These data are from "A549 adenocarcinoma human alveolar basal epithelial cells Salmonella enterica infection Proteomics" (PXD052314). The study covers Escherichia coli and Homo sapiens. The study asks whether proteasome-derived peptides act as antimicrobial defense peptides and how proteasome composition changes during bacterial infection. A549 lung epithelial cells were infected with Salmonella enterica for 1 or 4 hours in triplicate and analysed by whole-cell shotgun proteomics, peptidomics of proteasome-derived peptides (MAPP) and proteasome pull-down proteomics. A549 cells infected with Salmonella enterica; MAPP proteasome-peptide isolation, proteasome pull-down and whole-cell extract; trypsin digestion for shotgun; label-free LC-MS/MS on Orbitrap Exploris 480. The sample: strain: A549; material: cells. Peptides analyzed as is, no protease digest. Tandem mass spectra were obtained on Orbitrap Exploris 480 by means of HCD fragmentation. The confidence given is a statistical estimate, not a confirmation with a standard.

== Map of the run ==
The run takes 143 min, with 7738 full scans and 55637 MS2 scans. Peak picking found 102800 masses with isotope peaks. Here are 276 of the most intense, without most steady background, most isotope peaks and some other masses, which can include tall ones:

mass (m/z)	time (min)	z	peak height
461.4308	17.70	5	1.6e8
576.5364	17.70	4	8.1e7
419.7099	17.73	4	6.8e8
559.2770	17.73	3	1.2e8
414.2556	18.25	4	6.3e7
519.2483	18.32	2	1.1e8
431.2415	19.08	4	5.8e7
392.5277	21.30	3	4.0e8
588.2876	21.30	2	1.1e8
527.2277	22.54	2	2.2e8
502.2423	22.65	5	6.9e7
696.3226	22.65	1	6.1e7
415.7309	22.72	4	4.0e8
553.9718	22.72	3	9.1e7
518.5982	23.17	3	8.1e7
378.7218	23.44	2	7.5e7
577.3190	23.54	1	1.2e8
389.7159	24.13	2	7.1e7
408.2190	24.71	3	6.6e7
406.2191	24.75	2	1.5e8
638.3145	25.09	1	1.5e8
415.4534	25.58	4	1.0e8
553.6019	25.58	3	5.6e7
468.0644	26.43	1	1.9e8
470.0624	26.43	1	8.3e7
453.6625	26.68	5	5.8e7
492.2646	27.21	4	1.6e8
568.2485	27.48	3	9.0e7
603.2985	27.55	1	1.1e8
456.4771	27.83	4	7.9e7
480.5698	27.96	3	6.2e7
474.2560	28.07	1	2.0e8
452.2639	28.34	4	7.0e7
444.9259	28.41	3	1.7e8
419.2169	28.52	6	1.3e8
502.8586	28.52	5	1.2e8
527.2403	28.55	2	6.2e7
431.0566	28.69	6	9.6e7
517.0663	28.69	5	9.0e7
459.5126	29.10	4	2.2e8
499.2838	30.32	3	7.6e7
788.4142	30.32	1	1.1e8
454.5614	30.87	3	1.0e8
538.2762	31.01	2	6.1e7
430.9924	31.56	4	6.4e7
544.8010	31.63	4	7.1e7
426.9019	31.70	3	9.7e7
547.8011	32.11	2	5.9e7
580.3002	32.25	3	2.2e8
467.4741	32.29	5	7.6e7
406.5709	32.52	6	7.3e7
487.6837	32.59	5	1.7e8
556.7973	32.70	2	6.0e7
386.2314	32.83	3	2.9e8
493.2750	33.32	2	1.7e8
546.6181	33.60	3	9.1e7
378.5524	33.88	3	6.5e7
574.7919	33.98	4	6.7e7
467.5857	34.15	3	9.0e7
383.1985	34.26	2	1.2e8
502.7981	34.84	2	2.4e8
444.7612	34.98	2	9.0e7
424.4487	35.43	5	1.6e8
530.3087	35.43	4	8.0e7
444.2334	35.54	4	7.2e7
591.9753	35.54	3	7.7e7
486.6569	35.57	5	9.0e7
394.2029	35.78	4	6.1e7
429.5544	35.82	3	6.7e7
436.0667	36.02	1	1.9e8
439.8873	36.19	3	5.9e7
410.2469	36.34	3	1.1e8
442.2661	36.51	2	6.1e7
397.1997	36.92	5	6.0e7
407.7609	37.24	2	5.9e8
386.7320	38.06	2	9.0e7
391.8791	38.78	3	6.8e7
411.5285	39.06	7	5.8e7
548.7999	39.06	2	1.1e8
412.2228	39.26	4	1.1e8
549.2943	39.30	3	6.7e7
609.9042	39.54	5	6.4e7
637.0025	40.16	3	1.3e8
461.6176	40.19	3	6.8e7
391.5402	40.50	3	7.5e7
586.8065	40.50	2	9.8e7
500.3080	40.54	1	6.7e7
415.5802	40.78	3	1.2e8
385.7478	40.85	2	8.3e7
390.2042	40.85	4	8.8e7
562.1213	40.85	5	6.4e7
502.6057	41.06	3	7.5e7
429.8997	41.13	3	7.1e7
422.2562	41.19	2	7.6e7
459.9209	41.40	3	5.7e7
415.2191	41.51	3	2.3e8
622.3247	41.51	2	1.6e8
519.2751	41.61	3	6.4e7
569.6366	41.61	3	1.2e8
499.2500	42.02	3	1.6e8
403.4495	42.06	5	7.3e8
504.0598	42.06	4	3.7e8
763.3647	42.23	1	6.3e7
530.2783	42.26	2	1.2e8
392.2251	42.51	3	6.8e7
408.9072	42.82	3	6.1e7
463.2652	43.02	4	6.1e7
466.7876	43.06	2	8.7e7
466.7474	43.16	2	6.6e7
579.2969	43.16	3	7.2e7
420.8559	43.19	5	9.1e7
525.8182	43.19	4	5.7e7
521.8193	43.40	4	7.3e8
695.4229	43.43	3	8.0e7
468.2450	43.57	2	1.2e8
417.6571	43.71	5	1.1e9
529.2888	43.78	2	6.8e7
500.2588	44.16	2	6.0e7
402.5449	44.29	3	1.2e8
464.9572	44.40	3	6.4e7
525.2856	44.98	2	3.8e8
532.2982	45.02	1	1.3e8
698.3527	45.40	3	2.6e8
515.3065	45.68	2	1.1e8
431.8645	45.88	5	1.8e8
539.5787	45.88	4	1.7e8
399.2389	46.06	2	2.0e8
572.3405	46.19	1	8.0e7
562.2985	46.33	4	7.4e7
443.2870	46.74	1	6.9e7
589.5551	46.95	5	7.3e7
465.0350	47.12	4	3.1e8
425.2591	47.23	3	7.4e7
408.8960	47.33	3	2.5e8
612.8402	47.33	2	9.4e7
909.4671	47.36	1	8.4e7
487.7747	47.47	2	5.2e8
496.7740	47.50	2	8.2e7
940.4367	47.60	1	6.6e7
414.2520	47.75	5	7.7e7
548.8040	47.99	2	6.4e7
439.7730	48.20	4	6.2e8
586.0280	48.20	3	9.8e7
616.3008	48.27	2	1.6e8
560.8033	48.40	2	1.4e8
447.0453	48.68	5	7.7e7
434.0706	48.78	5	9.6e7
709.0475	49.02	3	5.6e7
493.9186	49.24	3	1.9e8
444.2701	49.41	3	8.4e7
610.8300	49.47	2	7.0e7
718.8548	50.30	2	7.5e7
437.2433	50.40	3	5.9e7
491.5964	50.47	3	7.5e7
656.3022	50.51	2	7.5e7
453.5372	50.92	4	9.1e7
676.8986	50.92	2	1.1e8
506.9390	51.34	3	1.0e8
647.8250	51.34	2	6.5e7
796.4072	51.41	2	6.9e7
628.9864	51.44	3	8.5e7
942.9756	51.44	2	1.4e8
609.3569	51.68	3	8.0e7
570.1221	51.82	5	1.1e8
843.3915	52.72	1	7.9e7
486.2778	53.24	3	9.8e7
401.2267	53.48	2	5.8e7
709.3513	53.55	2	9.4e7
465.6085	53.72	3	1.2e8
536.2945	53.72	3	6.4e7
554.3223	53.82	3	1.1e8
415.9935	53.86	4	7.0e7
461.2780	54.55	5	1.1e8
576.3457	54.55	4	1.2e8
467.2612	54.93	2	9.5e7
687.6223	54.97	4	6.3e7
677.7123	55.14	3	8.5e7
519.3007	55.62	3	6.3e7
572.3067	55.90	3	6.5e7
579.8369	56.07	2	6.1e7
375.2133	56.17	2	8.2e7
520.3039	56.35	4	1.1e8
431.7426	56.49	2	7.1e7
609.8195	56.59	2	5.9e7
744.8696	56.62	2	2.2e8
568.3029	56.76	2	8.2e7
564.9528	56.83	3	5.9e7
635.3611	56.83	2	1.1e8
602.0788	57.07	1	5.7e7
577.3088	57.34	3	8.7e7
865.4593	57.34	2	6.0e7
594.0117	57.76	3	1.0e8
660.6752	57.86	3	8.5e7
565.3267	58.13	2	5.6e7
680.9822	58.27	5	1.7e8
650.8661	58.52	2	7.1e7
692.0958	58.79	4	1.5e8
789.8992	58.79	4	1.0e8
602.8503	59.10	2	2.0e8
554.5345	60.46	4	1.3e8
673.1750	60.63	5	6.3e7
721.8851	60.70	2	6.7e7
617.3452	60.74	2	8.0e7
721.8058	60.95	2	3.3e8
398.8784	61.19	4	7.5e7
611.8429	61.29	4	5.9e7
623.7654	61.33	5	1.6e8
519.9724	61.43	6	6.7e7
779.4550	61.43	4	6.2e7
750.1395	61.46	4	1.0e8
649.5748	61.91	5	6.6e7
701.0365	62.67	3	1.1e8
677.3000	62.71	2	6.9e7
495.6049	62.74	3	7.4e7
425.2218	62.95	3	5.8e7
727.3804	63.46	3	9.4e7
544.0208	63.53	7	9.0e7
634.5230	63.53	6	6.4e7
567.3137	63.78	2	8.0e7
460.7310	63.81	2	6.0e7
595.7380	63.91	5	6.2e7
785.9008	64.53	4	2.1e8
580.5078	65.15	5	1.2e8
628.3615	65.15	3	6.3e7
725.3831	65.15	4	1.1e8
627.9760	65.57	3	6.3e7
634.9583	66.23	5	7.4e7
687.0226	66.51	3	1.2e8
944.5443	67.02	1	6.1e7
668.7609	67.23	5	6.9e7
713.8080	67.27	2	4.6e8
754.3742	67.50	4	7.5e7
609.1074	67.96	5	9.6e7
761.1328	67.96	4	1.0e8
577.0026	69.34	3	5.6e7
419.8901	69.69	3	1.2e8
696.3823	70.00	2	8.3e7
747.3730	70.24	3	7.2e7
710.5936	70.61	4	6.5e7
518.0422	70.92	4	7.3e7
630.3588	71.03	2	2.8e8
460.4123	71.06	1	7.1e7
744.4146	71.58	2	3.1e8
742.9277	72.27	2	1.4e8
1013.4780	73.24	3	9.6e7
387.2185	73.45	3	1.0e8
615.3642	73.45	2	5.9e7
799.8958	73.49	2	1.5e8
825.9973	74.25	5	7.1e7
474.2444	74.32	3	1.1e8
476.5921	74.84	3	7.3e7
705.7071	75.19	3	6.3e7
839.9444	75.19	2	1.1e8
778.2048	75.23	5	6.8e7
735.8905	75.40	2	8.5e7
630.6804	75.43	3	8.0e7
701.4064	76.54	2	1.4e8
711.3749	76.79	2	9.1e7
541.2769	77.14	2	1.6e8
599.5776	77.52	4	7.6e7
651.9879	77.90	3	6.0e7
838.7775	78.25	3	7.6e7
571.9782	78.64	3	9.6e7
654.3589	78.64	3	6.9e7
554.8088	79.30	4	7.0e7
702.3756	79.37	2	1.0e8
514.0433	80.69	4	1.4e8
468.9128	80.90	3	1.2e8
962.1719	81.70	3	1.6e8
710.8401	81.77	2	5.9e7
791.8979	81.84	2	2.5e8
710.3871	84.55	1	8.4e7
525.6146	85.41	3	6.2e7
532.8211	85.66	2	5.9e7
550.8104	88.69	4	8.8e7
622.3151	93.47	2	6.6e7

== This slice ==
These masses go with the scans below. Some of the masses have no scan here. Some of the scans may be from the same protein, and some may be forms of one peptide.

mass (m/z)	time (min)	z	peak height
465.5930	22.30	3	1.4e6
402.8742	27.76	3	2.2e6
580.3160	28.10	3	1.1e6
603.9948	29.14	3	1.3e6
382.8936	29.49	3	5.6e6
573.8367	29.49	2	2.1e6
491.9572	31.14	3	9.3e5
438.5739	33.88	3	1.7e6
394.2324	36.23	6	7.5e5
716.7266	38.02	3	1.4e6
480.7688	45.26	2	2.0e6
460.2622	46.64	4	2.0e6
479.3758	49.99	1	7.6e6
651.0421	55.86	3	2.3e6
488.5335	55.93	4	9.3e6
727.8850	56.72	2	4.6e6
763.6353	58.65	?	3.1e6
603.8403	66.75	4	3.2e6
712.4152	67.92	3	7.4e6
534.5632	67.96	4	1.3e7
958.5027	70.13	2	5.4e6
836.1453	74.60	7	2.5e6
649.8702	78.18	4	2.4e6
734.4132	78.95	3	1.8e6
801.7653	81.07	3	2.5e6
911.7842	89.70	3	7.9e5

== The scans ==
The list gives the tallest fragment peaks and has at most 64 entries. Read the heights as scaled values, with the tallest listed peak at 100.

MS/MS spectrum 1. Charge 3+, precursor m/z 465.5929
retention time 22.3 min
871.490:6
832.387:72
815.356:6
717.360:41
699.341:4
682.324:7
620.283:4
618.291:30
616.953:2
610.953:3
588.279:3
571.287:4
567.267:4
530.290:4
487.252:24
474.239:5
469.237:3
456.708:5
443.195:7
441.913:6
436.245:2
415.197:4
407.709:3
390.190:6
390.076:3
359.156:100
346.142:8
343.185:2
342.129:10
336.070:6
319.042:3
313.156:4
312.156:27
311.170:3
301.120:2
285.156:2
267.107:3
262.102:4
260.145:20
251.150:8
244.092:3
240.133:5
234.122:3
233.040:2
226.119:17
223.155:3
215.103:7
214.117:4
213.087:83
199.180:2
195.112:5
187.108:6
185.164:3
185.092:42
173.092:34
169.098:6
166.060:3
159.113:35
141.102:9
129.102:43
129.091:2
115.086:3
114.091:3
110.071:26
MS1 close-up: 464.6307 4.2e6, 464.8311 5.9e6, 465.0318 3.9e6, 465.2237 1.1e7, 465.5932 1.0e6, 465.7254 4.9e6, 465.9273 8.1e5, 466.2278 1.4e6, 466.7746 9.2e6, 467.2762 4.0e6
Fragment ions: 871.490 -> y(8), 436.245 -> y(8)^2, 441.913 -> y(14)^3, 169.098 -> b(2) +AP, 240.133 -> b(3) +A, 311.170 -> b(4) +A, 141.102 -> a(2)
Sequences that fit:
1. APAAAAAPAKVEAKE [fairly confident]
Probably co-isolated: PDVMKPQD, charge 2, m/z 465.22; its peaks: 213.087 -> b(2), 262.102 -> y(2), 312.156 -> b(3), 359.156 -> y(3), 443.195 -> b(4), 487.252 -> y(4), 571.287 -> b(5), 618.291 -> y(5), 717.360 -> y(6), 832.387 -> y(7)

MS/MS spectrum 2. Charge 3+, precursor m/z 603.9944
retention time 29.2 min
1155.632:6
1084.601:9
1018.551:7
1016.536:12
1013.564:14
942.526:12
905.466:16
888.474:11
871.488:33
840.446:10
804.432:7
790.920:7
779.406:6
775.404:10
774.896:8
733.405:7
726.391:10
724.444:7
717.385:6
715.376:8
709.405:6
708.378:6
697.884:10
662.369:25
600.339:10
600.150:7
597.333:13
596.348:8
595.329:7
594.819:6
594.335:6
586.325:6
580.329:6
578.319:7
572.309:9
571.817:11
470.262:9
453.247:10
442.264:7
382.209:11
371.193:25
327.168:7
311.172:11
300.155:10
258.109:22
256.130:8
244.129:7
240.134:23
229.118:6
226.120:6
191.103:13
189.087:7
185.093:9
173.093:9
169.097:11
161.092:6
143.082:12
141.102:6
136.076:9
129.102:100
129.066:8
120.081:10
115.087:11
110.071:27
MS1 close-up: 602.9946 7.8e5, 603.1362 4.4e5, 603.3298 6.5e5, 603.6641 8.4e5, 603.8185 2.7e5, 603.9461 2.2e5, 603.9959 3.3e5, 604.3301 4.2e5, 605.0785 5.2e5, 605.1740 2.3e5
Fragment ions: 871.488 -> y(8), 942.526 -> y(9) +A, 1013.564 -> y(10) +A, 1084.601 -> y(11) +A, 1155.632 -> y(12) +A, 578.319 -> y(12)^2, 662.369 -> y(14)^2 +PA, 697.884 -> y(15)^2 +A, 733.405 -> y(16)^2 +A, 143.082 -> b(2) +AA, 244.129 -> b(3) +T, 226.120 -> b(3)-18, 327.168 -> b(4)-18, 779.406 -> b(10)-18, 115.087 -> a(2), 240.134 -> AAP internal, 300.155 -> VEA internal, 311.172 -> AAPA internal, 382.209 -> PAAAA internal, 453.247 -> PAAAAA internal
Sequences that fit:
1. AATTAAPAAAAAPAKVEAKE [confident]

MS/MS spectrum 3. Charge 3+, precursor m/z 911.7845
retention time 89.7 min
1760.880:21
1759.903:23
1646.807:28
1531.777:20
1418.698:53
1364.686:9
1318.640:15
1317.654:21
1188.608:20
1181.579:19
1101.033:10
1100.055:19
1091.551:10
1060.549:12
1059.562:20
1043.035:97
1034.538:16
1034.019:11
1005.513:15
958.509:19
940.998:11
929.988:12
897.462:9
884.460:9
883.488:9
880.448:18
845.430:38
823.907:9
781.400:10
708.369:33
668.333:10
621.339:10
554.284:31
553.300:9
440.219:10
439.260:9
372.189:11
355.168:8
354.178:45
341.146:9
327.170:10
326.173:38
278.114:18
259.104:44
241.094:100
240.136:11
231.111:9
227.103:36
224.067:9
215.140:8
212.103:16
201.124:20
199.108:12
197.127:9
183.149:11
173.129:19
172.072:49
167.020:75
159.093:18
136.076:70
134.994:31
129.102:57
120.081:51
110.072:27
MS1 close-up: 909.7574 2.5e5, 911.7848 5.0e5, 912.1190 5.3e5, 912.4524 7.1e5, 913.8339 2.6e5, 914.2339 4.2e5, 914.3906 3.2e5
Fragment ions: 621.339 -> y(5), 708.369 -> y(6) +S, 845.430 -> y(7) +H, 958.509 -> y(8) +L, 1059.562 -> y(9) +T, 1188.608 -> y(10) +E, 1317.654 -> y(11) +E, 1418.698 -> y(12) +T, 1531.777 -> y(13) +I, 1646.807 -> y(14) +D, 823.907 -> y(14)^2, 1759.903 -> y(15) +L, 880.448 -> y(15)^2, 929.988 -> y(16)^2 +V, 1043.035 -> y(18)^2 +PE, 1100.055 -> y(19)^2 +N, 1181.579 -> y(20)^2 +Y, 172.072 -> b(2) +NG, 259.104 -> b(3) +S, 372.189 -> b(4) +I, 1034.019 -> y(18)-18^2, 1091.551 -> y(19)-17^2, 241.094 -> b(3)-18, 354.178 -> b(4)-18, 355.168 -> b(4)-17, 231.111 -> a(3), 173.129 -> SI-28 internal, 197.127 -> IT-18 internal, 199.108 -> PE-28 internal, 201.124 -> SI internal, 212.103 -> NP internal, 215.140 -> IT internal, 227.103 -> PE internal, 278.114 -> YN internal, 326.173 -> PEV internal, 341.146 -> NPE internal, 439.260 -> PEVL internal, 440.219 -> NPEV internal, 554.284 -> PEVLD internal, 110.072 -> H immonium, 120.081 -> F immonium, 136.076 -> Y immonium
Sequences that fit:
1. NGSIYNPEVLDITEETLHSRFLEG [confident]

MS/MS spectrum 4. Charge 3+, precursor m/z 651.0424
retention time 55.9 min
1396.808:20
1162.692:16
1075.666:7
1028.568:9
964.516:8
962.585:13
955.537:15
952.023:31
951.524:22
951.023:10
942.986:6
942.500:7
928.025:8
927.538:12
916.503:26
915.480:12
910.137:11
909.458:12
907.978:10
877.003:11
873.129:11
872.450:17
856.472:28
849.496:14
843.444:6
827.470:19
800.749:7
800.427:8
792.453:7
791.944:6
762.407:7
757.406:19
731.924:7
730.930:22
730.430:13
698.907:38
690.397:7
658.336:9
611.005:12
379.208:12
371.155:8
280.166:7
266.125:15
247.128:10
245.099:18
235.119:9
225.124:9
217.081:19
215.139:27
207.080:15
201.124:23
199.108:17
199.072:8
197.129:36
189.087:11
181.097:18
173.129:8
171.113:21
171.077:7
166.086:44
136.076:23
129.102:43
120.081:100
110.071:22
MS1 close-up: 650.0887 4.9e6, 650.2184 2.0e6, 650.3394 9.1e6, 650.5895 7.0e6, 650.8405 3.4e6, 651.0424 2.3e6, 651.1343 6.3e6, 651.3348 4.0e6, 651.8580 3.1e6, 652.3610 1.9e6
Fragment ions: 849.496 -> y(7), 962.585 -> y(8) +I, 1075.666 -> y(9) +I, 1162.692 -> y(10) +S, 1396.808 -> y(12) +PH, 698.907 -> y(12)^2, 827.470 -> y(15)^2 +ASV, 877.003 -> y(16)^2 +V, 927.538 -> y(17)^2 +T, 199.108 -> b(2) +PT, 690.397 -> y(12)-17^2, 181.097 -> b(2)-18, 280.166 -> b(3)-18, 171.113 -> a(2), 110.071 -> H immonium, 136.076 -> Y immonium
Sequences that fit:
1. PTVASVPHSIINGYKRVL [confident]

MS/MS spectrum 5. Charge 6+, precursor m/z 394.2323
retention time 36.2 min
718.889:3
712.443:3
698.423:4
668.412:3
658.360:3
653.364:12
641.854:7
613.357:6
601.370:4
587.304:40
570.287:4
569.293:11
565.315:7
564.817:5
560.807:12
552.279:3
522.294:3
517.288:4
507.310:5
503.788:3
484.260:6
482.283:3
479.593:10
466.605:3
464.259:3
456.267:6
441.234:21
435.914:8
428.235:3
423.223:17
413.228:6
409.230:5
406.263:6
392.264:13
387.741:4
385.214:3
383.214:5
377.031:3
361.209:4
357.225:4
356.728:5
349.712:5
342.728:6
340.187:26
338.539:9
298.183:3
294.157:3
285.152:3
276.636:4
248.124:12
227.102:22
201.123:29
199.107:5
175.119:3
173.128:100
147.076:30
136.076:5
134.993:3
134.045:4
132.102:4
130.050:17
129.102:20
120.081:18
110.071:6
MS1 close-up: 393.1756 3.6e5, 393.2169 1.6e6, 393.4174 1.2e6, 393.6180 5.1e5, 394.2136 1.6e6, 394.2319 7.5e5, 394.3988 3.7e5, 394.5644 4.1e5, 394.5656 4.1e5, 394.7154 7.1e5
Fragment ions: 175.119 -> y(1) +R, 387.741 -> y(6)^2, 503.788 -> y(8)^2 +TM, 560.807 -> y(9)^2 +N, 653.364 -> y(11)^2 +GK, 435.914 -> y(11)^3, 718.889 -> y(12)^2 +M, 479.593 -> y(12)^3, 517.288 -> y(13)^3 +L, 201.123 -> b(2) +SL, 357.225 -> b(3) +R, 712.443 -> b(7), 356.728 -> b(7)^2, 406.263 -> b(8)^2 +V, 298.183 -> b(6)-18^2, 173.128 -> a(2)
Sequences that fit:
1. SLRGKAVVLMGKNTMMRKAIR [confident]

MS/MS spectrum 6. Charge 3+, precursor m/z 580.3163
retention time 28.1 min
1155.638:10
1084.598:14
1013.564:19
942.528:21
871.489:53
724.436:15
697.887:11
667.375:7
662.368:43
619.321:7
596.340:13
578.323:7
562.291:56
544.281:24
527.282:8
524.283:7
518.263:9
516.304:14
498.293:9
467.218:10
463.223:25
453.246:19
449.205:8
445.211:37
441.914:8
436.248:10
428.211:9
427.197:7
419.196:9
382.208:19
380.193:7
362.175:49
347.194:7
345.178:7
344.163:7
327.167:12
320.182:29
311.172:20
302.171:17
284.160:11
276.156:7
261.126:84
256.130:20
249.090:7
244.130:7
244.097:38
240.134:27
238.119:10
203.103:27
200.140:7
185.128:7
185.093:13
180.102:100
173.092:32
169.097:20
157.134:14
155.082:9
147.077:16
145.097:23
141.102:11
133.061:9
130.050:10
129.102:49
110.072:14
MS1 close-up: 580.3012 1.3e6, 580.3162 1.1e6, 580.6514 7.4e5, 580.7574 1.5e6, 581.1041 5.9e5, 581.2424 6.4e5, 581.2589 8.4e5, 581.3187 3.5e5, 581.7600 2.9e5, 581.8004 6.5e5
Relative to scan 2, this peptide measures about 71.03 Da lighter. Shared peaks include that scan's y(8), y(9), y(10), y(11), y(12), y(12)^2, y(14)^2 and y(15)^2. Moved by the same mass: scan 2's b(3) to 173.092 (b(2) here).
Fragment ions: 276.156 -> y(2) +KE, 347.194 -> y(3) +A, 871.489 -> y(8), 436.248 -> y(8)^2, 942.528 -> y(9) +A, 1013.564 -> y(10) +A, 1084.598 -> y(11) +A, 1155.638 -> y(12) +A, 578.323 -> y(12)^2, 662.368 -> y(14)^2 +PA, 697.887 -> y(15)^2 +A, 173.092 -> b(2) +AT, 345.178 -> b(4) +TA, 130.050 -> y(1)-18, 155.082 -> b(2)-18, 256.130 -> b(3)-18, 327.167 -> b(4)-18, 145.097 -> a(2), 240.134 -> AAP internal, 244.130 -> TAA internal, 311.172 -> AAPA internal, 382.208 -> PAAAA internal, 453.246 -> PAAAAA internal, 596.340 -> PAKVEA internal
Sequences that fit:
1. ATTAAPAAAAAPAKVEAKE [confident]

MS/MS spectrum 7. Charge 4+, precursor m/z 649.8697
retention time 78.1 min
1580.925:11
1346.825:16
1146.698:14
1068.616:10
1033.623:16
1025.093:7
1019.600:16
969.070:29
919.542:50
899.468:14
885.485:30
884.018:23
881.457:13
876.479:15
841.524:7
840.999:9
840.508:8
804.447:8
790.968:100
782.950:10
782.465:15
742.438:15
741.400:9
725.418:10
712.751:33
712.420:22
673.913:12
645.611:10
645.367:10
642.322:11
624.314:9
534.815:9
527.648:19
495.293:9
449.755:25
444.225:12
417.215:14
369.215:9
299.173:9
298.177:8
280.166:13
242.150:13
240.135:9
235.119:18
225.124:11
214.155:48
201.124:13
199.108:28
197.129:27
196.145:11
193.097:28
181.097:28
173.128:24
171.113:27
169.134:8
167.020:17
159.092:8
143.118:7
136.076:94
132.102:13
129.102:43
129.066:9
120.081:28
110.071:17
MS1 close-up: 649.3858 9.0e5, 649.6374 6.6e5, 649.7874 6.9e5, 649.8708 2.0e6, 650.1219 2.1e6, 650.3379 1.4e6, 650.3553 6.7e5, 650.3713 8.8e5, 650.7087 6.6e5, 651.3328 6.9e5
Fragment ions: 132.102 -> y(1) +L, 1033.623 -> y(9), 1146.698 -> y(10) +I, 1346.825 -> y(12) +SI, 673.913 -> y(12)^2, 742.438 -> y(13)^2 +H, 495.293 -> y(13)^3, 1580.925 -> y(14) +P, 790.968 -> y(14)^2, 527.648 -> y(14)^3, 840.508 -> y(15)^2 +V, 884.018 -> y(16)^2 +S, 919.542 -> y(17)^2 +A, 969.070 -> y(18)^2 +V, 1019.600 -> y(19)^2 +T, 712.420 -> y(20)^3 +P, 242.150 -> b(2) +QI, 299.173 -> b(3) +G, 782.465 -> y(14)-17^2, 225.124 -> b(2)-17, 444.225 -> b(4)-18, 642.322 -> b(6)-18, 741.400 -> b(7)-18, 899.468 -> b(9)-18, 214.155 -> a(2), 645.367 -> p-18^4, 645.611 -> p-17^4, 143.118 -> IG-28 internal, 169.134 -> VP-28 internal, 171.113 -> IG internal, 173.128 -> TV-28 internal, 181.097 -> PT-18 internal, 197.129 -> VP internal, 199.108 -> PT internal, 201.124 -> TV internal, 235.119 -> PH internal, 280.166 -> PTV-18 internal, 298.177 -> PTV internal, 369.215 -> PTVA internal, 110.071 -> H immonium, 136.076 -> Y immonium, 712.751 -> y(20)^3+i
Sequences that fit:
1. QIGYPTVASVPHSIINGYKRVLAL [confident]

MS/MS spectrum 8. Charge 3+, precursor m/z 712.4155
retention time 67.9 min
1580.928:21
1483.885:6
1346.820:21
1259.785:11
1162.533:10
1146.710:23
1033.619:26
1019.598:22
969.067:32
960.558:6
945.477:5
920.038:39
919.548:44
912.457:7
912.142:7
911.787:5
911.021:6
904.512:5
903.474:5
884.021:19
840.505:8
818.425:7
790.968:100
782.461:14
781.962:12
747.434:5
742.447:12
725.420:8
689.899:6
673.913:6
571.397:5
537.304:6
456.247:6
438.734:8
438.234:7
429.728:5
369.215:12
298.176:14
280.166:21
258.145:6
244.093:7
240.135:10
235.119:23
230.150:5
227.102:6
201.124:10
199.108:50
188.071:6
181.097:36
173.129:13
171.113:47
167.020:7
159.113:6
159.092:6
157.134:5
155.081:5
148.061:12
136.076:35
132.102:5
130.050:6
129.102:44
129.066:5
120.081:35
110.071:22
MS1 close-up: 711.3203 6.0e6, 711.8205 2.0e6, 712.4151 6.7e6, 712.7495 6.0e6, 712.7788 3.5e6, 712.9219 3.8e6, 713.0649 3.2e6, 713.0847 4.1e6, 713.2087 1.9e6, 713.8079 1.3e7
Against scan 4, this peptide measures about 184.12 Da heavier. Shared peaks include scan 4's b(2). Shifted by that mass: scan 4's y(7) to 1033.619 (y(9) here), y(8) to 1146.710 (y(10) here), y(9) to 1259.785 (y(11) here), y(10) to 1346.820 (y(12) here), y(12) to 1580.928 (y(14) here).
Fragment ions: 132.102 -> y(1) +L, 571.397 -> y(5), 1033.619 -> y(9), 1146.710 -> y(10) +I, 1259.785 -> y(11) +I, 1346.820 -> y(12) +S, 673.913 -> y(12)^2, 1483.885 -> y(13) +H, 742.447 -> y(13)^2, 1580.928 -> y(14) +P, 790.968 -> y(14)^2, 840.505 -> y(15)^2 +V, 884.021 -> y(16)^2 +S, 919.548 -> y(17)^2 +A, 969.067 -> y(18)^2 +V, 1019.598 -> y(19)^2 +T, 199.108 -> b(2) +PT, 298.176 -> b(3) +V, 369.215 -> b(4) +A, 456.247 -> b(5) +S, 438.734 -> b(9)^2, 781.962 -> y(14)-18^2, 782.461 -> y(14)-17^2, 911.021 -> y(17)-17^2, 960.558 -> y(18)-17^2, 181.097 -> b(2)-18, 280.166 -> b(3)-18, 438.234 -> b(5)-18, 537.304 -> b(6)-18, 429.728 -> b(9)-18^2, 171.113 -> a(2), 173.129 -> TV-28 internal, 201.124 -> TV internal, 235.119 -> PH internal, 240.135 -> VAS-18 internal, 258.145 -> VAS internal, 110.071 -> H immonium, 136.076 -> Y immonium
Sequences that fit:
1. PTVASVPHSIINGYKRVLAL [confident]

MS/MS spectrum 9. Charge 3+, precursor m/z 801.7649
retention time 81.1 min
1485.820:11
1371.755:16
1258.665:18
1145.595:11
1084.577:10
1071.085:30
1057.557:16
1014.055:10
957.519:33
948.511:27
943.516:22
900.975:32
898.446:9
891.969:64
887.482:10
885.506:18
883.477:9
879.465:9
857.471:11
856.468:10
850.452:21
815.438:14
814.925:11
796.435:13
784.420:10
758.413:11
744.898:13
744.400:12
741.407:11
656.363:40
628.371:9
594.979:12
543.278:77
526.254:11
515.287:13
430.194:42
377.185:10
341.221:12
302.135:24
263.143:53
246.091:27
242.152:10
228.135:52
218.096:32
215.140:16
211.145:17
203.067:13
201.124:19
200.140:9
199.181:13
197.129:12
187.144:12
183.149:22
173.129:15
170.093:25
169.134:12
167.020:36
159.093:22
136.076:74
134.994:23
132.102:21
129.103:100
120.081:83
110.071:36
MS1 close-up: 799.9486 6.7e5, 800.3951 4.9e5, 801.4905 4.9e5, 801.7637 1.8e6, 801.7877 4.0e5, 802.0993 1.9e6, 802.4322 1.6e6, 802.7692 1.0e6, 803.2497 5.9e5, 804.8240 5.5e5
Fragment ions: 132.102 -> y(1) +L, 263.143 -> y(2) +M, 377.185 -> y(3) +N, 203.067 -> b(2) +SD, 302.135 -> b(3) +V, 430.194 -> b(4) +Q, 543.278 -> b(5) +L, 656.363 -> b(6) +I, 885.506 -> b(8) +KT, 1057.557 -> b(10) +GD, 814.925 -> b(16)^2, 850.452 -> b(17)^2 +A, 900.975 -> b(18)^2 +T, 957.519 -> b(19)^2 +L, 1014.055 -> b(20)^2 +L, 1071.085 -> b(21)^2 +N, 758.413 -> y(7)-17, 526.254 -> b(5)-17, 741.407 -> b(15)-18^2, 891.969 -> b(18)-18^2, 948.511 -> b(19)-18^2, 515.287 -> a(5), 628.371 -> a(6), 228.135 -> VGA internal, 341.221 -> VQL internal
Sequences that fit:
1. SDVQLIKTGDKVGASEATLLNML [confident]

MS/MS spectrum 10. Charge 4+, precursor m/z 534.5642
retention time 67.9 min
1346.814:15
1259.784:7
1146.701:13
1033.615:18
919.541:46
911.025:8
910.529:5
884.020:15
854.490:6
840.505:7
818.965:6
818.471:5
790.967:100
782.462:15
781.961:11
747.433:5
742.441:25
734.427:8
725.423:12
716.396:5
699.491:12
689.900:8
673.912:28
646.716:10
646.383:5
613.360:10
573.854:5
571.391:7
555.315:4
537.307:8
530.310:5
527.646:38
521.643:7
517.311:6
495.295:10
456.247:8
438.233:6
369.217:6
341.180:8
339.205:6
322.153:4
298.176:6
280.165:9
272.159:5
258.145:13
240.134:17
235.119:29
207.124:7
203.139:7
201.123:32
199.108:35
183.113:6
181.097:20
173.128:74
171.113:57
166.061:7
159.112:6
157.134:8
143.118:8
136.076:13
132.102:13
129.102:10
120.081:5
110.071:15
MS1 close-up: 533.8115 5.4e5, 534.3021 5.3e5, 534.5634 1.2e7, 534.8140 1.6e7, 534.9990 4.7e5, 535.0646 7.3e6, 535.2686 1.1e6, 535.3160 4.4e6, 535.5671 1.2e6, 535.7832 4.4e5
The same neutral mass as scan 8, in a different charge state and at about the same time. The peaks in common include scan 8's y(11), y(12), y(12)^2, y(13)^2, y(14)^2, y(15)^2, y(16)^2 and y(17)^2.
Fragment ions: 132.102 -> y(1) +L, 203.139 -> y(2) +A, 571.391 -> y(5) +RVL, 699.491 -> y(6) +K, 1033.615 -> y(9) +NGY, 517.311 -> y(9)^2, 1146.701 -> y(10) +I, 573.854 -> y(10)^2, 1259.784 -> y(11) +I, 1346.814 -> y(12) +S, 673.912 -> y(12)^2, 742.441 -> y(13)^2 +H, 495.295 -> y(13)^3, 790.967 -> y(14)^2 +P, 527.646 -> y(14)^3, 840.505 -> y(15)^2 +V, 884.020 -> y(16)^2 +S, 919.541 -> y(17)^2 +A, 613.360 -> y(17)^3, 646.383 -> y(18)^3 +V, 199.108 -> b(2) +PT, 298.176 -> b(3) +V, 369.217 -> b(4) +A, 456.247 -> b(5) +S, 555.315 -> b(6) +V, 781.961 -> y(14)-18^2, 782.462 -> y(14)-17^2, 911.025 -> y(17)-17^2, 181.097 -> b(2)-18, 280.165 -> b(3)-18, 438.233 -> b(5)-18, 537.307 -> b(6)-18, 171.113 -> a(2), 530.310 -> p-17^4, 173.128 -> TV-28 internal, 183.113 -> TV-18 internal, 201.123 -> TV internal, 207.124 -> PH-28 internal, 235.119 -> PH internal, 240.134 -> VAS-18 internal, 258.145 -> VAS internal, 272.159 -> TVA internal, 322.153 -> PHS internal, 110.071 -> H immonium, 136.076 -> Y immonium, 646.716 -> y(18)^3+i
Sequences that fit:
1. PTVASVPHSIINGYKRVLAL [confident]

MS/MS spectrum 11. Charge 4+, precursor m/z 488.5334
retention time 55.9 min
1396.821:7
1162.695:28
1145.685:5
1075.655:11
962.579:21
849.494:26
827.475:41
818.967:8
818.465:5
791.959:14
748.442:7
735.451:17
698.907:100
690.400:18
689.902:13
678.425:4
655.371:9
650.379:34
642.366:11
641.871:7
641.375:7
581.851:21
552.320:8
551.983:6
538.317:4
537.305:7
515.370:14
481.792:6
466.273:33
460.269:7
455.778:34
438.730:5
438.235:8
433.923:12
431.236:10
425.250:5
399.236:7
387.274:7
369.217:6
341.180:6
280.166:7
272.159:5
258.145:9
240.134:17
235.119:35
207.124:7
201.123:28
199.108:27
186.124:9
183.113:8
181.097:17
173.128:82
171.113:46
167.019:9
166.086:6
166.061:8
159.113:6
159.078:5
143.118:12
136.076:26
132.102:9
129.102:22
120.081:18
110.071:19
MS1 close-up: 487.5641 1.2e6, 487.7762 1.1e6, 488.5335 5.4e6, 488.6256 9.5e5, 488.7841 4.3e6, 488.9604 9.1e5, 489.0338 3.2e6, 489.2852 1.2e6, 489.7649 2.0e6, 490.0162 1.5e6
The same neutral mass as scan 4, at another charge and at about the same time. Shared peaks include scan 4's b(2), y(7), y(8), y(9), y(10), y(12)^2 and y(15)^2.
Fragment ions: 132.102 -> y(1) +L, 387.274 -> y(3) +RV, 515.370 -> y(4) +K, 678.425 -> y(5) +Y, 735.451 -> y(6) +G, 849.494 -> y(7) +N, 425.250 -> y(7)^2, 962.579 -> y(8) +I, 481.792 -> y(8)^2, 1075.655 -> y(9) +I, 1162.695 -> y(10) +S, 581.851 -> y(10)^2, 650.379 -> y(11)^2 +H, 433.923 -> y(11)^3, 698.907 -> y(12)^2 +P, 466.273 -> y(12)^3, 748.442 -> y(13)^2 +V, 791.959 -> y(14)^2 +S, 827.475 -> y(15)^2 +A, 551.983 -> y(15)^3, 199.108 -> b(2) +PT, 369.217 -> b(4) +VA, 438.730 -> b(9)^2, 641.375 -> y(11)-18^2, 641.871 -> y(11)-17^2, 689.902 -> y(12)-18^2, 690.400 -> y(12)-17^2, 818.465 -> y(15)-18^2, 818.967 -> y(15)-17^2, 181.097 -> b(2)-18, 280.166 -> b(3)-18, 438.235 -> b(5)-18, 537.305 -> b(6)-18, 171.113 -> a(2), 159.078 -> AS internal, 173.128 -> TV-28 internal, 183.113 -> TV-18 internal, 201.123 -> TV internal, 207.124 -> PH-28 internal, 235.119 -> PH internal, 240.134 -> VAS-18 internal, 258.145 -> VAS internal, 272.159 -> TVA internal, 110.071 -> H immonium, 136.076 -> Y immonium, 552.320 -> y(15)^3+i
Sequences that fit:
1. PTVASVPHSIINGYKRVL [confident]

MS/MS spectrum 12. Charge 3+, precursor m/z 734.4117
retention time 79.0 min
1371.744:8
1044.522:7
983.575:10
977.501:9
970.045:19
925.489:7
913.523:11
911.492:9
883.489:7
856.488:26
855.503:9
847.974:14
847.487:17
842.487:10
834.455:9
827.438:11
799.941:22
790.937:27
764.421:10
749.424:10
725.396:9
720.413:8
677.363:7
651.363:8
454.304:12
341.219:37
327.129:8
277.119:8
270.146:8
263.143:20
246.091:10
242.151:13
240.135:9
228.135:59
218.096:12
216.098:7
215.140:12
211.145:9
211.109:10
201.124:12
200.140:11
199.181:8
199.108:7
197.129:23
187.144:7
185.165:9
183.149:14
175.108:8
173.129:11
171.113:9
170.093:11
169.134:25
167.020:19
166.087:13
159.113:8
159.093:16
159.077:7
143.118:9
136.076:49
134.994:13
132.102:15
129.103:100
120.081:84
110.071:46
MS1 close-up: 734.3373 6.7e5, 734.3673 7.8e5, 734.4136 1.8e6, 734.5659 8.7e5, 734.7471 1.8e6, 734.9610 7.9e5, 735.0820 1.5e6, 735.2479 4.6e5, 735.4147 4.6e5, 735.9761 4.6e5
Compared with scan 9, the neutral mass is about 202.06 Da lighter. Shared peaks include that scan's y(1) and y(2). Shifted by that mass, divided by the ion's charge: scan 9's b(4) to 228.135 (b(2) here), b(5) to 341.219 (b(3) here), b(6) to 454.304 (b(4) here), b(10) to 855.503 (b(8) here), b(17)^2 to 749.424 (b(15)^2 here).
Fragment ions: 132.102 -> y(1) +L, 263.143 -> y(2) +M, 228.135 -> b(2) +VQ, 341.219 -> b(3) +L, 454.304 -> b(4) +I, 855.503 -> b(8), 749.424 -> b(15)^2, 799.941 -> b(16)^2 +T, 856.488 -> b(17)^2 +L, 970.045 -> b(19)^2 +LN, 211.109 -> b(2)-17, 790.937 -> b(16)-18^2, 847.487 -> b(17)-18^2, 847.974 -> b(17)-17^2, 200.140 -> a(2), 216.098 -> GAS internal
Sequences that fit:
1. VQLIKTGDKVGASEATLLNML [confident]

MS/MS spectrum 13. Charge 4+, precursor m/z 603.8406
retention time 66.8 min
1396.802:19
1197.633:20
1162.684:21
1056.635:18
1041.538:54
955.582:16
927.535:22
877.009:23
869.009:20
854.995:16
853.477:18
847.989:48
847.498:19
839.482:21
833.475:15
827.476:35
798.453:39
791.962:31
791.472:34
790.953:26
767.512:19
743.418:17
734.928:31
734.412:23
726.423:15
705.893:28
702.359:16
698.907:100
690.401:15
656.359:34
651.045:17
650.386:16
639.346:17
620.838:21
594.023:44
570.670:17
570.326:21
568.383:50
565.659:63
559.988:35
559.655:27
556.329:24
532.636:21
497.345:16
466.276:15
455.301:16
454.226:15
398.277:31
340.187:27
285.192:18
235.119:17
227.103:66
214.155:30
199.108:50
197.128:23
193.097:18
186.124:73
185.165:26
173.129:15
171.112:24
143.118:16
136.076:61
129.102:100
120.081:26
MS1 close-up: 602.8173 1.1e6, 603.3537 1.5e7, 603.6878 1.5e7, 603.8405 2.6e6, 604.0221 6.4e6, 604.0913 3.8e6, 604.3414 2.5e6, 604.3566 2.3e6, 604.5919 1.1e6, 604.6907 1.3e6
Compared with scan 7, the neutral mass is about 184.12 Da lighter. Shifted by that mass, divided by the ion's charge: scan 7's y(12) to 1162.684 (y(10) here), y(13)^2 to 650.386 (y(11)^2 here), y(14) to 1396.802 (y(12) here), y(14)^2 to 698.907 (y(12)^2 here), y(14)^3 to 466.276 (y(12)^3 here).
Fragment ions: 1162.684 -> y(10), 650.386 -> y(11)^2 +H, 1396.802 -> y(12) +P, 698.907 -> y(12)^2, 466.276 -> y(12)^3, 791.962 -> y(14)^2 +SV, 827.476 -> y(15)^2 +A, 877.009 -> y(16)^2 +V, 927.535 -> y(17)^2 +T, 651.045 -> y(18)^3 +P, 690.401 -> y(12)-17^2, 214.155 -> a(2), 136.076 -> Y immonium
Sequences that fit:
1. QIGYPTVASVPHSIINGYKRVL [fairly confident]

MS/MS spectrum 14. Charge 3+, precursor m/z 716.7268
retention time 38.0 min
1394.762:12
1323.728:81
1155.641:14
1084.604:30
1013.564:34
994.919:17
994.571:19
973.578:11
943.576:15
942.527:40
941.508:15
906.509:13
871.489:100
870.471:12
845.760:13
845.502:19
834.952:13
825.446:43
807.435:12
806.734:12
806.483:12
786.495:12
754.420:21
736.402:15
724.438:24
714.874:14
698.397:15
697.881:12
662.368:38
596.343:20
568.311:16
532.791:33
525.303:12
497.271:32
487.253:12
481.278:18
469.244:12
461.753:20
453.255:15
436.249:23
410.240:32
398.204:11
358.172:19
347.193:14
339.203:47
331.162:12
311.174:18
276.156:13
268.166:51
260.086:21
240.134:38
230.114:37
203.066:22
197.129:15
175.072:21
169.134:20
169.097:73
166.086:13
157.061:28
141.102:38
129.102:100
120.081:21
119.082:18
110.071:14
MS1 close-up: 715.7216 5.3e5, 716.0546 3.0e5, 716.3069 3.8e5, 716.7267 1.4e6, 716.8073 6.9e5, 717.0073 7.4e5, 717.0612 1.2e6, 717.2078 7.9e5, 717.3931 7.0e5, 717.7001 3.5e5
Relative to scan 2, the neutral mass is about 338.20 Da heavier. The peaks in common include scan 2's y(8), y(9), y(10), y(11), y(12), y(14)^2 and y(15)^2. Shifted by that mass: that scan's b(2) to 481.278 (b(6) here).
Fragment ions: 276.156 -> y(2) +KE, 347.193 -> y(3) +A, 871.489 -> y(8), 436.249 -> y(8)^2, 942.527 -> y(9) +A, 1013.564 -> y(10) +A, 1084.604 -> y(11) +A, 1155.641 -> y(12) +A, 1323.728 -> y(14) +PA, 662.368 -> y(14)^2, 1394.762 -> y(15) +A, 697.881 -> y(15)^2, 169.097 -> b(2) +AP, 268.166 -> b(3) +V, 339.203 -> b(4) +A, 410.240 -> b(5) +A, 481.278 -> b(6) +A, 825.446 -> b(10), 736.402 -> b(9)-18, 807.435 -> b(10)-18, 141.102 -> a(2), 169.134 -> PV-28 internal, 197.129 -> PV internal, 240.134 -> AAP internal, 311.174 -> AAPA internal, 525.303 -> PAKVE internal, 596.343 -> PAKVEA internal
Sequences that fit:
1. APVAAATTAAPAAAAAPAKVEAKE [fairly confident]

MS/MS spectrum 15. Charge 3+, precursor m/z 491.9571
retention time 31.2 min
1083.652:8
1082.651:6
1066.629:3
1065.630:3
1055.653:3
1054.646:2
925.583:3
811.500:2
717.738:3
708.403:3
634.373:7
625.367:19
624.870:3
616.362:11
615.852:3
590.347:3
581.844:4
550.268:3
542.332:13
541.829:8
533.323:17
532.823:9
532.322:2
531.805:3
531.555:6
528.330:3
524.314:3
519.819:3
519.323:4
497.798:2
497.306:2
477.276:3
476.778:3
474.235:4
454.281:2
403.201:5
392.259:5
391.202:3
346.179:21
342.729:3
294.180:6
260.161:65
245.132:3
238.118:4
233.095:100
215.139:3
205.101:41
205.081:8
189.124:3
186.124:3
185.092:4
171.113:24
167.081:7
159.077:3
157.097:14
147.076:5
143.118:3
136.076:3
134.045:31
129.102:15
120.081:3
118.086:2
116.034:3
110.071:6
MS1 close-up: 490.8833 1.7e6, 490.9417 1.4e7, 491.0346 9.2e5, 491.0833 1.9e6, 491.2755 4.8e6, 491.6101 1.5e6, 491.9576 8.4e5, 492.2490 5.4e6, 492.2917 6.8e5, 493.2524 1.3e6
Fragment ions: 550.268 -> y(5), 542.332 -> b(5), 811.500 -> b(8) +AVV, 1055.653 -> b(10) +LM, 528.330 -> b(10)^2, 519.323 -> b(10)-18^2, 519.819 -> b(10)-17^2
Sequences that fit:
1. SLRGKAVVLMGKNT [fairly confident]

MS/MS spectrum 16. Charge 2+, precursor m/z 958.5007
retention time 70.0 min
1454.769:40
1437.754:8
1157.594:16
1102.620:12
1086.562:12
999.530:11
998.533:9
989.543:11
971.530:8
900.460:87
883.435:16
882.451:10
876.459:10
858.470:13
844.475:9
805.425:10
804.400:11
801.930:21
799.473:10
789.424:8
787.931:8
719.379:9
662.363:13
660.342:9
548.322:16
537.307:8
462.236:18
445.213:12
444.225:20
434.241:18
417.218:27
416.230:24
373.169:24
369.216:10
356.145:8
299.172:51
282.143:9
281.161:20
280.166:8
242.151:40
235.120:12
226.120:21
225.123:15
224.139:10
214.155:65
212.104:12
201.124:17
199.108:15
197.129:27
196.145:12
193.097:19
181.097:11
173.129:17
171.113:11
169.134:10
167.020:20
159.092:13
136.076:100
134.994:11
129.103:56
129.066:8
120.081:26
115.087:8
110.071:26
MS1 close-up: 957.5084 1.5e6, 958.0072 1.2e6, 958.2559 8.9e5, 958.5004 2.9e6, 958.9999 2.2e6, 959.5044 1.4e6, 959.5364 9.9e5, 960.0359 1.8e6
Compared with scan 7, this peptide measures about 680.46 Da lighter. The peaks in common include scan 7's b(2) and b(3). Shifted by that mass: that scan's y(14) to 900.460 (y(8) here).
Fragment ions: 900.460 -> y(8), 999.530 -> y(9) +V, 1086.562 -> y(10) +S, 1157.594 -> y(11) +A, 1454.769 -> y(14) +PTV, 242.151 -> b(2) +QI, 299.172 -> b(3) +G, 462.236 -> b(4) +Y, 660.342 -> b(6) +PT, 882.451 -> y(8)-18, 883.435 -> y(8)-17, 1437.754 -> y(14)-17, 719.379 -> y(14)-17^2, 224.139 -> b(2)-18, 225.123 -> b(2)-17, 281.161 -> b(3)-18, 282.143 -> b(3)-17, 444.225 -> b(4)-18, 445.213 -> b(4)-17, 998.533 -> b(10)-18, 214.155 -> a(2), 434.241 -> a(4), 169.134 -> VP-28 internal, 171.113 -> IG internal, 173.129 -> TV-28 internal, 181.097 -> PT-18 internal, 197.129 -> VP internal, 199.108 -> PT internal, 201.124 -> TV internal, 235.120 -> PH internal, 369.216 -> PTVA internal, 548.322 -> PHSII internal, 662.363 -> PHSIIN internal, 110.071 -> H immonium, 136.076 -> Y immonium
Sequences that fit:
1. QIGYPTVASVPHSIINGY [fairly confident]

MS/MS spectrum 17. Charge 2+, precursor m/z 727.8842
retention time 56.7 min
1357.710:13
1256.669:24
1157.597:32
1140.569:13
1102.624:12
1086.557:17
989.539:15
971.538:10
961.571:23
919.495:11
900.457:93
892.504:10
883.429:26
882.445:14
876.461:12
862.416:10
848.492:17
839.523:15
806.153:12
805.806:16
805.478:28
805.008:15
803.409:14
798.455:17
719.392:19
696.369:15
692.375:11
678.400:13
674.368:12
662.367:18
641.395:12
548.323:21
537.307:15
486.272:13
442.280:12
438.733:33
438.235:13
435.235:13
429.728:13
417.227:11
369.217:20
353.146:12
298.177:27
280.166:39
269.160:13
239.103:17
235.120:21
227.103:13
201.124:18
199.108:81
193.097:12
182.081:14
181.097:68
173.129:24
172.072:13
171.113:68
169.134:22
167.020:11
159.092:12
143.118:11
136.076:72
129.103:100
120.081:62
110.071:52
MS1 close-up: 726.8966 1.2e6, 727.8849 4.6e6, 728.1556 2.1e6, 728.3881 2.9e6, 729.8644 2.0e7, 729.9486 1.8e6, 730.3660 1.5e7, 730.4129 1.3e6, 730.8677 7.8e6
Compared with scan 16, the neutral mass is about 461.23 Da lighter. Shared peaks include scan 16's y(8), y(10) and y(11). Moved by the same mass: that scan's b(6) to 199.108 (b(2) here).
Fragment ions: 182.081 -> y(1) +Y, 239.103 -> y(2) +G, 353.146 -> y(3) +N, 803.409 -> y(7), 900.457 -> y(8) +P, 1086.557 -> y(10) +SV, 1157.597 -> y(11) +A, 1256.669 -> y(12) +V, 1357.710 -> y(13) +T, 199.108 -> b(2) +PT, 298.177 -> b(3) +V, 369.217 -> b(4) +A, 876.461 -> b(9), 438.733 -> b(9)^2, 989.539 -> b(10) +I, 1102.624 -> b(11) +I, 882.445 -> y(8)-18, 883.429 -> y(8)-17, 1140.569 -> y(11)-17, 181.097 -> b(2)-18, 280.166 -> b(3)-18, 438.235 -> b(5)-18, 537.307 -> b(6)-18, 429.728 -> b(9)-18^2, 971.538 -> b(10)-18, 486.272 -> b(10)-18^2, 171.113 -> a(2), 172.072 -> NG internal, 173.129 -> TV-28 internal, 201.124 -> TV internal, 235.120 -> PH internal, 435.235 -> PHSI internal, 548.323 -> PHSII internal, 662.367 -> PHSIIN internal, 110.071 -> H immonium, 136.076 -> Y immonium
Sequences that fit:
1. PTVASVPHSIINGY [confident]

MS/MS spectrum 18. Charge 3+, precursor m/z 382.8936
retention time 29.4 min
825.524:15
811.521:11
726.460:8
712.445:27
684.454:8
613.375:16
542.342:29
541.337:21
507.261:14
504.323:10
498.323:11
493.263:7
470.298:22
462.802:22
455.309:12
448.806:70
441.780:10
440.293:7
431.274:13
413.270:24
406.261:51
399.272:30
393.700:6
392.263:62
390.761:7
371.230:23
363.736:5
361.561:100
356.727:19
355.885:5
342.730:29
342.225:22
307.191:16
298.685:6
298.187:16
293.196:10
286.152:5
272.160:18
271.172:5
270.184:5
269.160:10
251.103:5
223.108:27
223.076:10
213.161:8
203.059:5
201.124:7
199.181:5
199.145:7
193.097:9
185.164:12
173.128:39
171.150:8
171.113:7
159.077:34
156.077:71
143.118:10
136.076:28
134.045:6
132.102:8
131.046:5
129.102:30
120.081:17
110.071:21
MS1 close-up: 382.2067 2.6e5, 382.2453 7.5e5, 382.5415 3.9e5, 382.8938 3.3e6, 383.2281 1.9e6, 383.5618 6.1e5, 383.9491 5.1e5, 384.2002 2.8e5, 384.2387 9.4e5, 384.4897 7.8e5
Against scan 5, the neutral mass is about 1213.69 Da lighter. The peaks in common include scan 5's b(2), b(7), b(7)^2 and b(8)^2.
Fragment ions: 223.076 -> y(2) +M[Oxidation]G, 201.124 -> b(2) +SL, 542.342 -> b(5) +RGK, 613.375 -> b(6) +A, 307.191 -> b(6)^2, 712.445 -> b(7) +V, 356.727 -> b(7)^2, 811.521 -> b(8) +V, 406.261 -> b(8)^2, 462.802 -> b(9)^2 +L, 159.077 -> y(2)-64, 272.160 -> y(3)-64, 371.230 -> y(4)-64, 470.298 -> y(5)-64, 541.337 -> y(6)-64, 298.187 -> b(6)-18^2, 298.685 -> b(6)-17^2, 173.128 -> a(2), 684.454 -> a(7), 361.561 -> p-64^3, 270.184 -> AVV internal, 342.225 -> RGK internal, 455.309 -> LRGK internal
Sequences that fit:
1. SLRGKAVVLM[Oxidation]G [confident]

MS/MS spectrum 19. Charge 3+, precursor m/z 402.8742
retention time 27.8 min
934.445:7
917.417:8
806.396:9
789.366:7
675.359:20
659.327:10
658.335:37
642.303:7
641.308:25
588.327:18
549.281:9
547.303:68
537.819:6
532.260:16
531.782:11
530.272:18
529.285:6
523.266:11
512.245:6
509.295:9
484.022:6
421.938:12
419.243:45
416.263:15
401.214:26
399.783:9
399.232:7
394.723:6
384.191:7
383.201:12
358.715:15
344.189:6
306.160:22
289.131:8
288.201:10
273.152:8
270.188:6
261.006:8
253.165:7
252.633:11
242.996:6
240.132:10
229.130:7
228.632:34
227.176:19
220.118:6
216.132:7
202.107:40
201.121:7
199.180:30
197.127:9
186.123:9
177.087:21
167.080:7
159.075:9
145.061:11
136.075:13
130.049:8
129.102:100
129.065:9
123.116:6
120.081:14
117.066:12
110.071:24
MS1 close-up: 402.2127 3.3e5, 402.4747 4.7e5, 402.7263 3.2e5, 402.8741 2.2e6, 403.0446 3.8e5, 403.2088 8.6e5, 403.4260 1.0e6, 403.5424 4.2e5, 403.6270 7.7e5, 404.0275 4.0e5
Fragment ions: 306.160 -> y(2) +RM, 419.243 -> y(3) +I, 547.303 -> y(4) +Q, 675.359 -> y(5) +Q, 806.396 -> y(6) +M, 531.782 -> y(8)^2 +KQ, 145.061 -> b(2) +GS, 273.152 -> b(3) +K, 401.214 -> b(4) +Q, 532.260 -> b(5) +M, 529.285 -> b(9)^2, 289.131 -> y(2)-17, 530.272 -> y(4)-17, 658.335 -> y(5)-17, 789.366 -> y(6)-17, 523.266 -> y(8)-17^2, 383.201 -> b(4)-18, 384.191 -> b(4)-17, 642.303 -> b(6)-18, 117.066 -> a(2)
Sequences that fit:
1. GSKQMQQIRM [confident]

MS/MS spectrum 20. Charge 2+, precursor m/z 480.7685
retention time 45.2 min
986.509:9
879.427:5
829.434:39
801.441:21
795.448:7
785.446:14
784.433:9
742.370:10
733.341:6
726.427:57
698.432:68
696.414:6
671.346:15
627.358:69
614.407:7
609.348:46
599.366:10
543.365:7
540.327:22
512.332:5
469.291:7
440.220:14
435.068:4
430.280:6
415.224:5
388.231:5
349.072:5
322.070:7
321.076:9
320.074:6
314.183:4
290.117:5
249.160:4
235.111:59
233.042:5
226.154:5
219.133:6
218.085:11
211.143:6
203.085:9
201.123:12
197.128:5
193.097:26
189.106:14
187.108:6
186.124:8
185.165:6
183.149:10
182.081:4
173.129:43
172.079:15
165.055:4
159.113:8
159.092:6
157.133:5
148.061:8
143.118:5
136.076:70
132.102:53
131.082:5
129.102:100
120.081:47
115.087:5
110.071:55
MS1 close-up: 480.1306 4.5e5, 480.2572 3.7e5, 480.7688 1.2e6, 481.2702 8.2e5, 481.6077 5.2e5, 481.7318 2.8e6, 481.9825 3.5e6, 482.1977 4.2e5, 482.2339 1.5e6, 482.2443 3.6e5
Fragment ions: 132.102 -> y(1) +L, 235.111 -> y(2) +C, 469.291 -> b(4), 540.327 -> b(5) +A, 627.358 -> b(6) +S, 314.183 -> b(6)^2, 726.427 -> b(7) +V, 829.434 -> b(8) +C, 415.224 -> b(8)^2, 609.348 -> b(6)-18, 512.332 -> a(5), 599.366 -> a(6), 698.432 -> a(7), 801.441 -> a(8), 290.117 -> SVC internal
Sequences that fit:
1. VRNVASVCL [confident]

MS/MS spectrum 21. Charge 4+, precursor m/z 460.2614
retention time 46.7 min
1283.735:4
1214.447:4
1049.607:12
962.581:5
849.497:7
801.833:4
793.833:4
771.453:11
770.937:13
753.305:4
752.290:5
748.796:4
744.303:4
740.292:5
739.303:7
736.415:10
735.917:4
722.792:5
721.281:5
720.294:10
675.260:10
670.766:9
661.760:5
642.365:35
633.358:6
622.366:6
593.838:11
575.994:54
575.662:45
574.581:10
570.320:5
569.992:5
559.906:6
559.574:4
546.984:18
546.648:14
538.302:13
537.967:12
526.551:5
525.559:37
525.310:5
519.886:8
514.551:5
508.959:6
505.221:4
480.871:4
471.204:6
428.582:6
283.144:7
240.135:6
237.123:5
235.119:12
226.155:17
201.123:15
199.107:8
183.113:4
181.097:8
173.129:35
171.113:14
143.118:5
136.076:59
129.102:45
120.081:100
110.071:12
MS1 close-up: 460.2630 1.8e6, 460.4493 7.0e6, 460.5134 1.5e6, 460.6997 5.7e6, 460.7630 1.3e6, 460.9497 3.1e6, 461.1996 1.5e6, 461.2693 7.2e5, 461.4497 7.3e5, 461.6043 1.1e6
Against scan 11, the neutral mass is about 113.09 Da lighter. The peaks in common include that scan's b(2). Shifted by that mass: scan 11's y(6) to 622.366 (y(5) here), y(7) to 736.415 (y(6) here), y(8) to 849.497 (y(7) here), y(9) to 962.581 (y(8) here), y(10) to 1049.607 (y(9) here).
Fragment ions: 622.366 -> y(5), 736.415 -> y(6) +N, 849.497 -> y(7) +I, 962.581 -> y(8) +I, 1049.607 -> y(9) +S, 525.310 -> y(9)^2, 593.838 -> y(10)^2 +H, 1283.735 -> y(11) +P, 642.365 -> y(11)^2, 428.582 -> y(11)^3, 770.937 -> y(14)^2 +ASV, 199.107 -> b(2) +PT, 633.358 -> y(11)-18^2, 181.097 -> b(2)-18, 171.113 -> a(2), 110.071 -> H immonium, 136.076 -> Y immonium
Sequences that fit:
1. PTVASVPHSIINGYKRV [confident]

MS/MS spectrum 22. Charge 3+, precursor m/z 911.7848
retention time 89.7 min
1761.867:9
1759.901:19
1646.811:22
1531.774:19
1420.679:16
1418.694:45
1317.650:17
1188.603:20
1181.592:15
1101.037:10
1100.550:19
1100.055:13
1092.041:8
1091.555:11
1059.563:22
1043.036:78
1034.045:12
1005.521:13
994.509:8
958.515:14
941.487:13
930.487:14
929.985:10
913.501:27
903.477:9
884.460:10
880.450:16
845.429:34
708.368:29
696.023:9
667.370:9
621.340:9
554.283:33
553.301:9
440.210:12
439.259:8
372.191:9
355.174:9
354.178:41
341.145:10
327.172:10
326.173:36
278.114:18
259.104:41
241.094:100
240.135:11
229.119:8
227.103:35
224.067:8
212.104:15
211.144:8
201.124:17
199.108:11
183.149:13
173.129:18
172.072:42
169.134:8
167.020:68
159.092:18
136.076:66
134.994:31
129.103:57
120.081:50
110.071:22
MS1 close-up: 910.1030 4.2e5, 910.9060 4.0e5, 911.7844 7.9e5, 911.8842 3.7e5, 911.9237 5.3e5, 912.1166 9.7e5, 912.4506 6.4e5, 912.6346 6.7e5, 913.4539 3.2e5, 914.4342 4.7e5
Same precursor as scan 3 and at about the same time. Shared peaks include that scan's y(13), y(14), y(15), y(15)^2, y(16)^2, y(18)^2, y(19)^2 and y(20)^2.
Fragment ions: 621.340 -> y(5), 708.368 -> y(6) +S, 845.429 -> y(7) +H, 958.515 -> y(8) +L, 1059.563 -> y(9) +T, 1188.603 -> y(10) +E, 1317.650 -> y(11) +E, 1418.694 -> y(12) +T, 1531.774 -> y(13) +I, 1646.811 -> y(14) +D, 1759.901 -> y(15) +L, 880.450 -> y(15)^2, 929.985 -> y(16)^2 +V, 994.509 -> y(17)^2 +E, 1043.036 -> y(18)^2 +P, 1100.055 -> y(19)^2 +N, 1181.592 -> y(20)^2 +Y, 172.072 -> b(2) +NG, 259.104 -> b(3) +S, 372.191 -> b(4) +I, 941.487 -> y(8)-17, 1091.555 -> y(19)-17^2, 241.094 -> b(3)-18, 354.178 -> b(4)-18, 173.129 -> SI-28 internal, 199.108 -> PE-28 internal, 201.124 -> SI internal, 212.104 -> NP internal, 227.103 -> PE internal, 229.119 -> EV internal, 278.114 -> YN internal, 326.173 -> PEV internal, 341.145 -> NPE internal, 439.259 -> PEVL internal, 554.283 -> PEVLD internal, 667.370 -> PEVLDI internal, 110.071 -> H immonium, 120.081 -> F immonium, 136.076 -> Y immonium, 930.487 -> y(16)^2+i, 1100.550 -> y(19)^2+i
Sequences that fit:
1. NGSIYNPEVLDITEETLHSRFLEG [confident]

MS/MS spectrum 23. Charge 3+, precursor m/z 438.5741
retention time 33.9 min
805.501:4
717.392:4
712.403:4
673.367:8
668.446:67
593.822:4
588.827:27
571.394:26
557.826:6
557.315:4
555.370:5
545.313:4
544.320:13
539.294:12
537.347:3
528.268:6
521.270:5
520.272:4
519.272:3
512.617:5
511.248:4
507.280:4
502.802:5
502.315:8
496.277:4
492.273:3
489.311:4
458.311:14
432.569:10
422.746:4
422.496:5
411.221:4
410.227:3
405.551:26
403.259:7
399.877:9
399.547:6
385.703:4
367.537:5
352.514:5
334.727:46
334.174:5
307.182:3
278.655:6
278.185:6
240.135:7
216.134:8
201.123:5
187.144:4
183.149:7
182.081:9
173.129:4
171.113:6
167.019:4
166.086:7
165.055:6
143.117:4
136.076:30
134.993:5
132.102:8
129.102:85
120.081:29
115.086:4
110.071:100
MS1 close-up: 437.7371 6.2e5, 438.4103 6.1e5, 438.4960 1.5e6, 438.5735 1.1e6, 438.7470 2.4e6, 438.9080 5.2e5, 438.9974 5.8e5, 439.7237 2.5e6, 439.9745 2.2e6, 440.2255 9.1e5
Fragment ions: 544.320 -> y(5), 673.367 -> y(6) +E, 545.313 -> y(9)^2 +RFL, 588.827 -> y(10)^2 +S, 528.268 -> b(4), 385.703 -> b(6)^2 +LE, 511.248 -> b(4)-17, 432.569 -> p-18^3, 110.071 -> H immonium, 120.081 -> F immonium
Sequences that fit:
1. HSRFLEGVRNV [confident]

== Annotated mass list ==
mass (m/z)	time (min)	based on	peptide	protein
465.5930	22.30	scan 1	APAAAAAPAKVEAKE	RPLP0 (or a close relative)
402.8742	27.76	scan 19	GSKQMQQIRM	RPLP0 (or a close relative)
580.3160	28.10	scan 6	ATTAAPAAAAAPAKVEAKE	RPLP0
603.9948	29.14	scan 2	AATTAAPAAAAAPAKVEAKE	RPLP0
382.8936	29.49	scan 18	SLRGKAVVLM[Oxidation]G	RPLP0
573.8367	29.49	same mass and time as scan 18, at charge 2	SLRGKAVVLM[Oxidation]G	RPLP0
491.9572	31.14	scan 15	SLRGKAVVLMGKNT	RPLP0
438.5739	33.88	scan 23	HSRFLEGVRNV	RPLP0 (or a close relative)
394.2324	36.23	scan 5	SLRGKAVVLMGKNTMMRKAIR	RPLP0
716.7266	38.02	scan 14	APVAAATTAAPAAAAAPAKVEAKE	RPLP0
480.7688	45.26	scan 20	VRNVASVCL	RPLP0 (or a close relative)
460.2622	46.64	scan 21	PTVASVPHSIINGYKRV	RPLP0 (or a close relative)
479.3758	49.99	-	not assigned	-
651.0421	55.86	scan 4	PTVASVPHSIINGYKRVL	RPLP0 (or a close relative)
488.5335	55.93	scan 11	PTVASVPHSIINGYKRVL	RPLP0 (or a close relative)
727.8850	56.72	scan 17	PTVASVPHSIINGY	RPLP0 (or a close relative)
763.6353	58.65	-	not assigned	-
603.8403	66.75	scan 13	QIGYPTVASVPHSIINGYKRVL	RPLP0
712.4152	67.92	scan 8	PTVASVPHSIINGYKRVLAL	RPLP0 (or a close relative)
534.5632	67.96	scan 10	PTVASVPHSIINGYKRVLAL	RPLP0 (or a close relative)
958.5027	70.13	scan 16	QIGYPTVASVPHSIINGY	RPLP0
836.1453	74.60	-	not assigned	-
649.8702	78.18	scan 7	QIGYPTVASVPHSIINGYKRVLAL	RPLP0
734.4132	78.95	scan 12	VQLIKTGDKVGASEATLLNML	RPLP0 (or a close relative)
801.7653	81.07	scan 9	SDVQLIKTGDKVGASEATLLNML	RPLP0 (or a close relative)
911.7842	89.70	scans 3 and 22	NGSIYNPEVLDITEETLHSRFLEG	RPLP0

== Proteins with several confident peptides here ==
- Scans 1, 2, 3, 4, 5, 6, 7, 8, 9, 10, 11, 12, 13, 14, 15, 16, 17, 18, 19, 20, 21, 22 and 23: 20 peptides of Large ribosomal subunit protein uL10 (RPLP0, P05388). These scans cover residues 36-66, 156-178, 195-251 and 279-302 of its 317 residues. 10 of the peptides could also come from a close relative.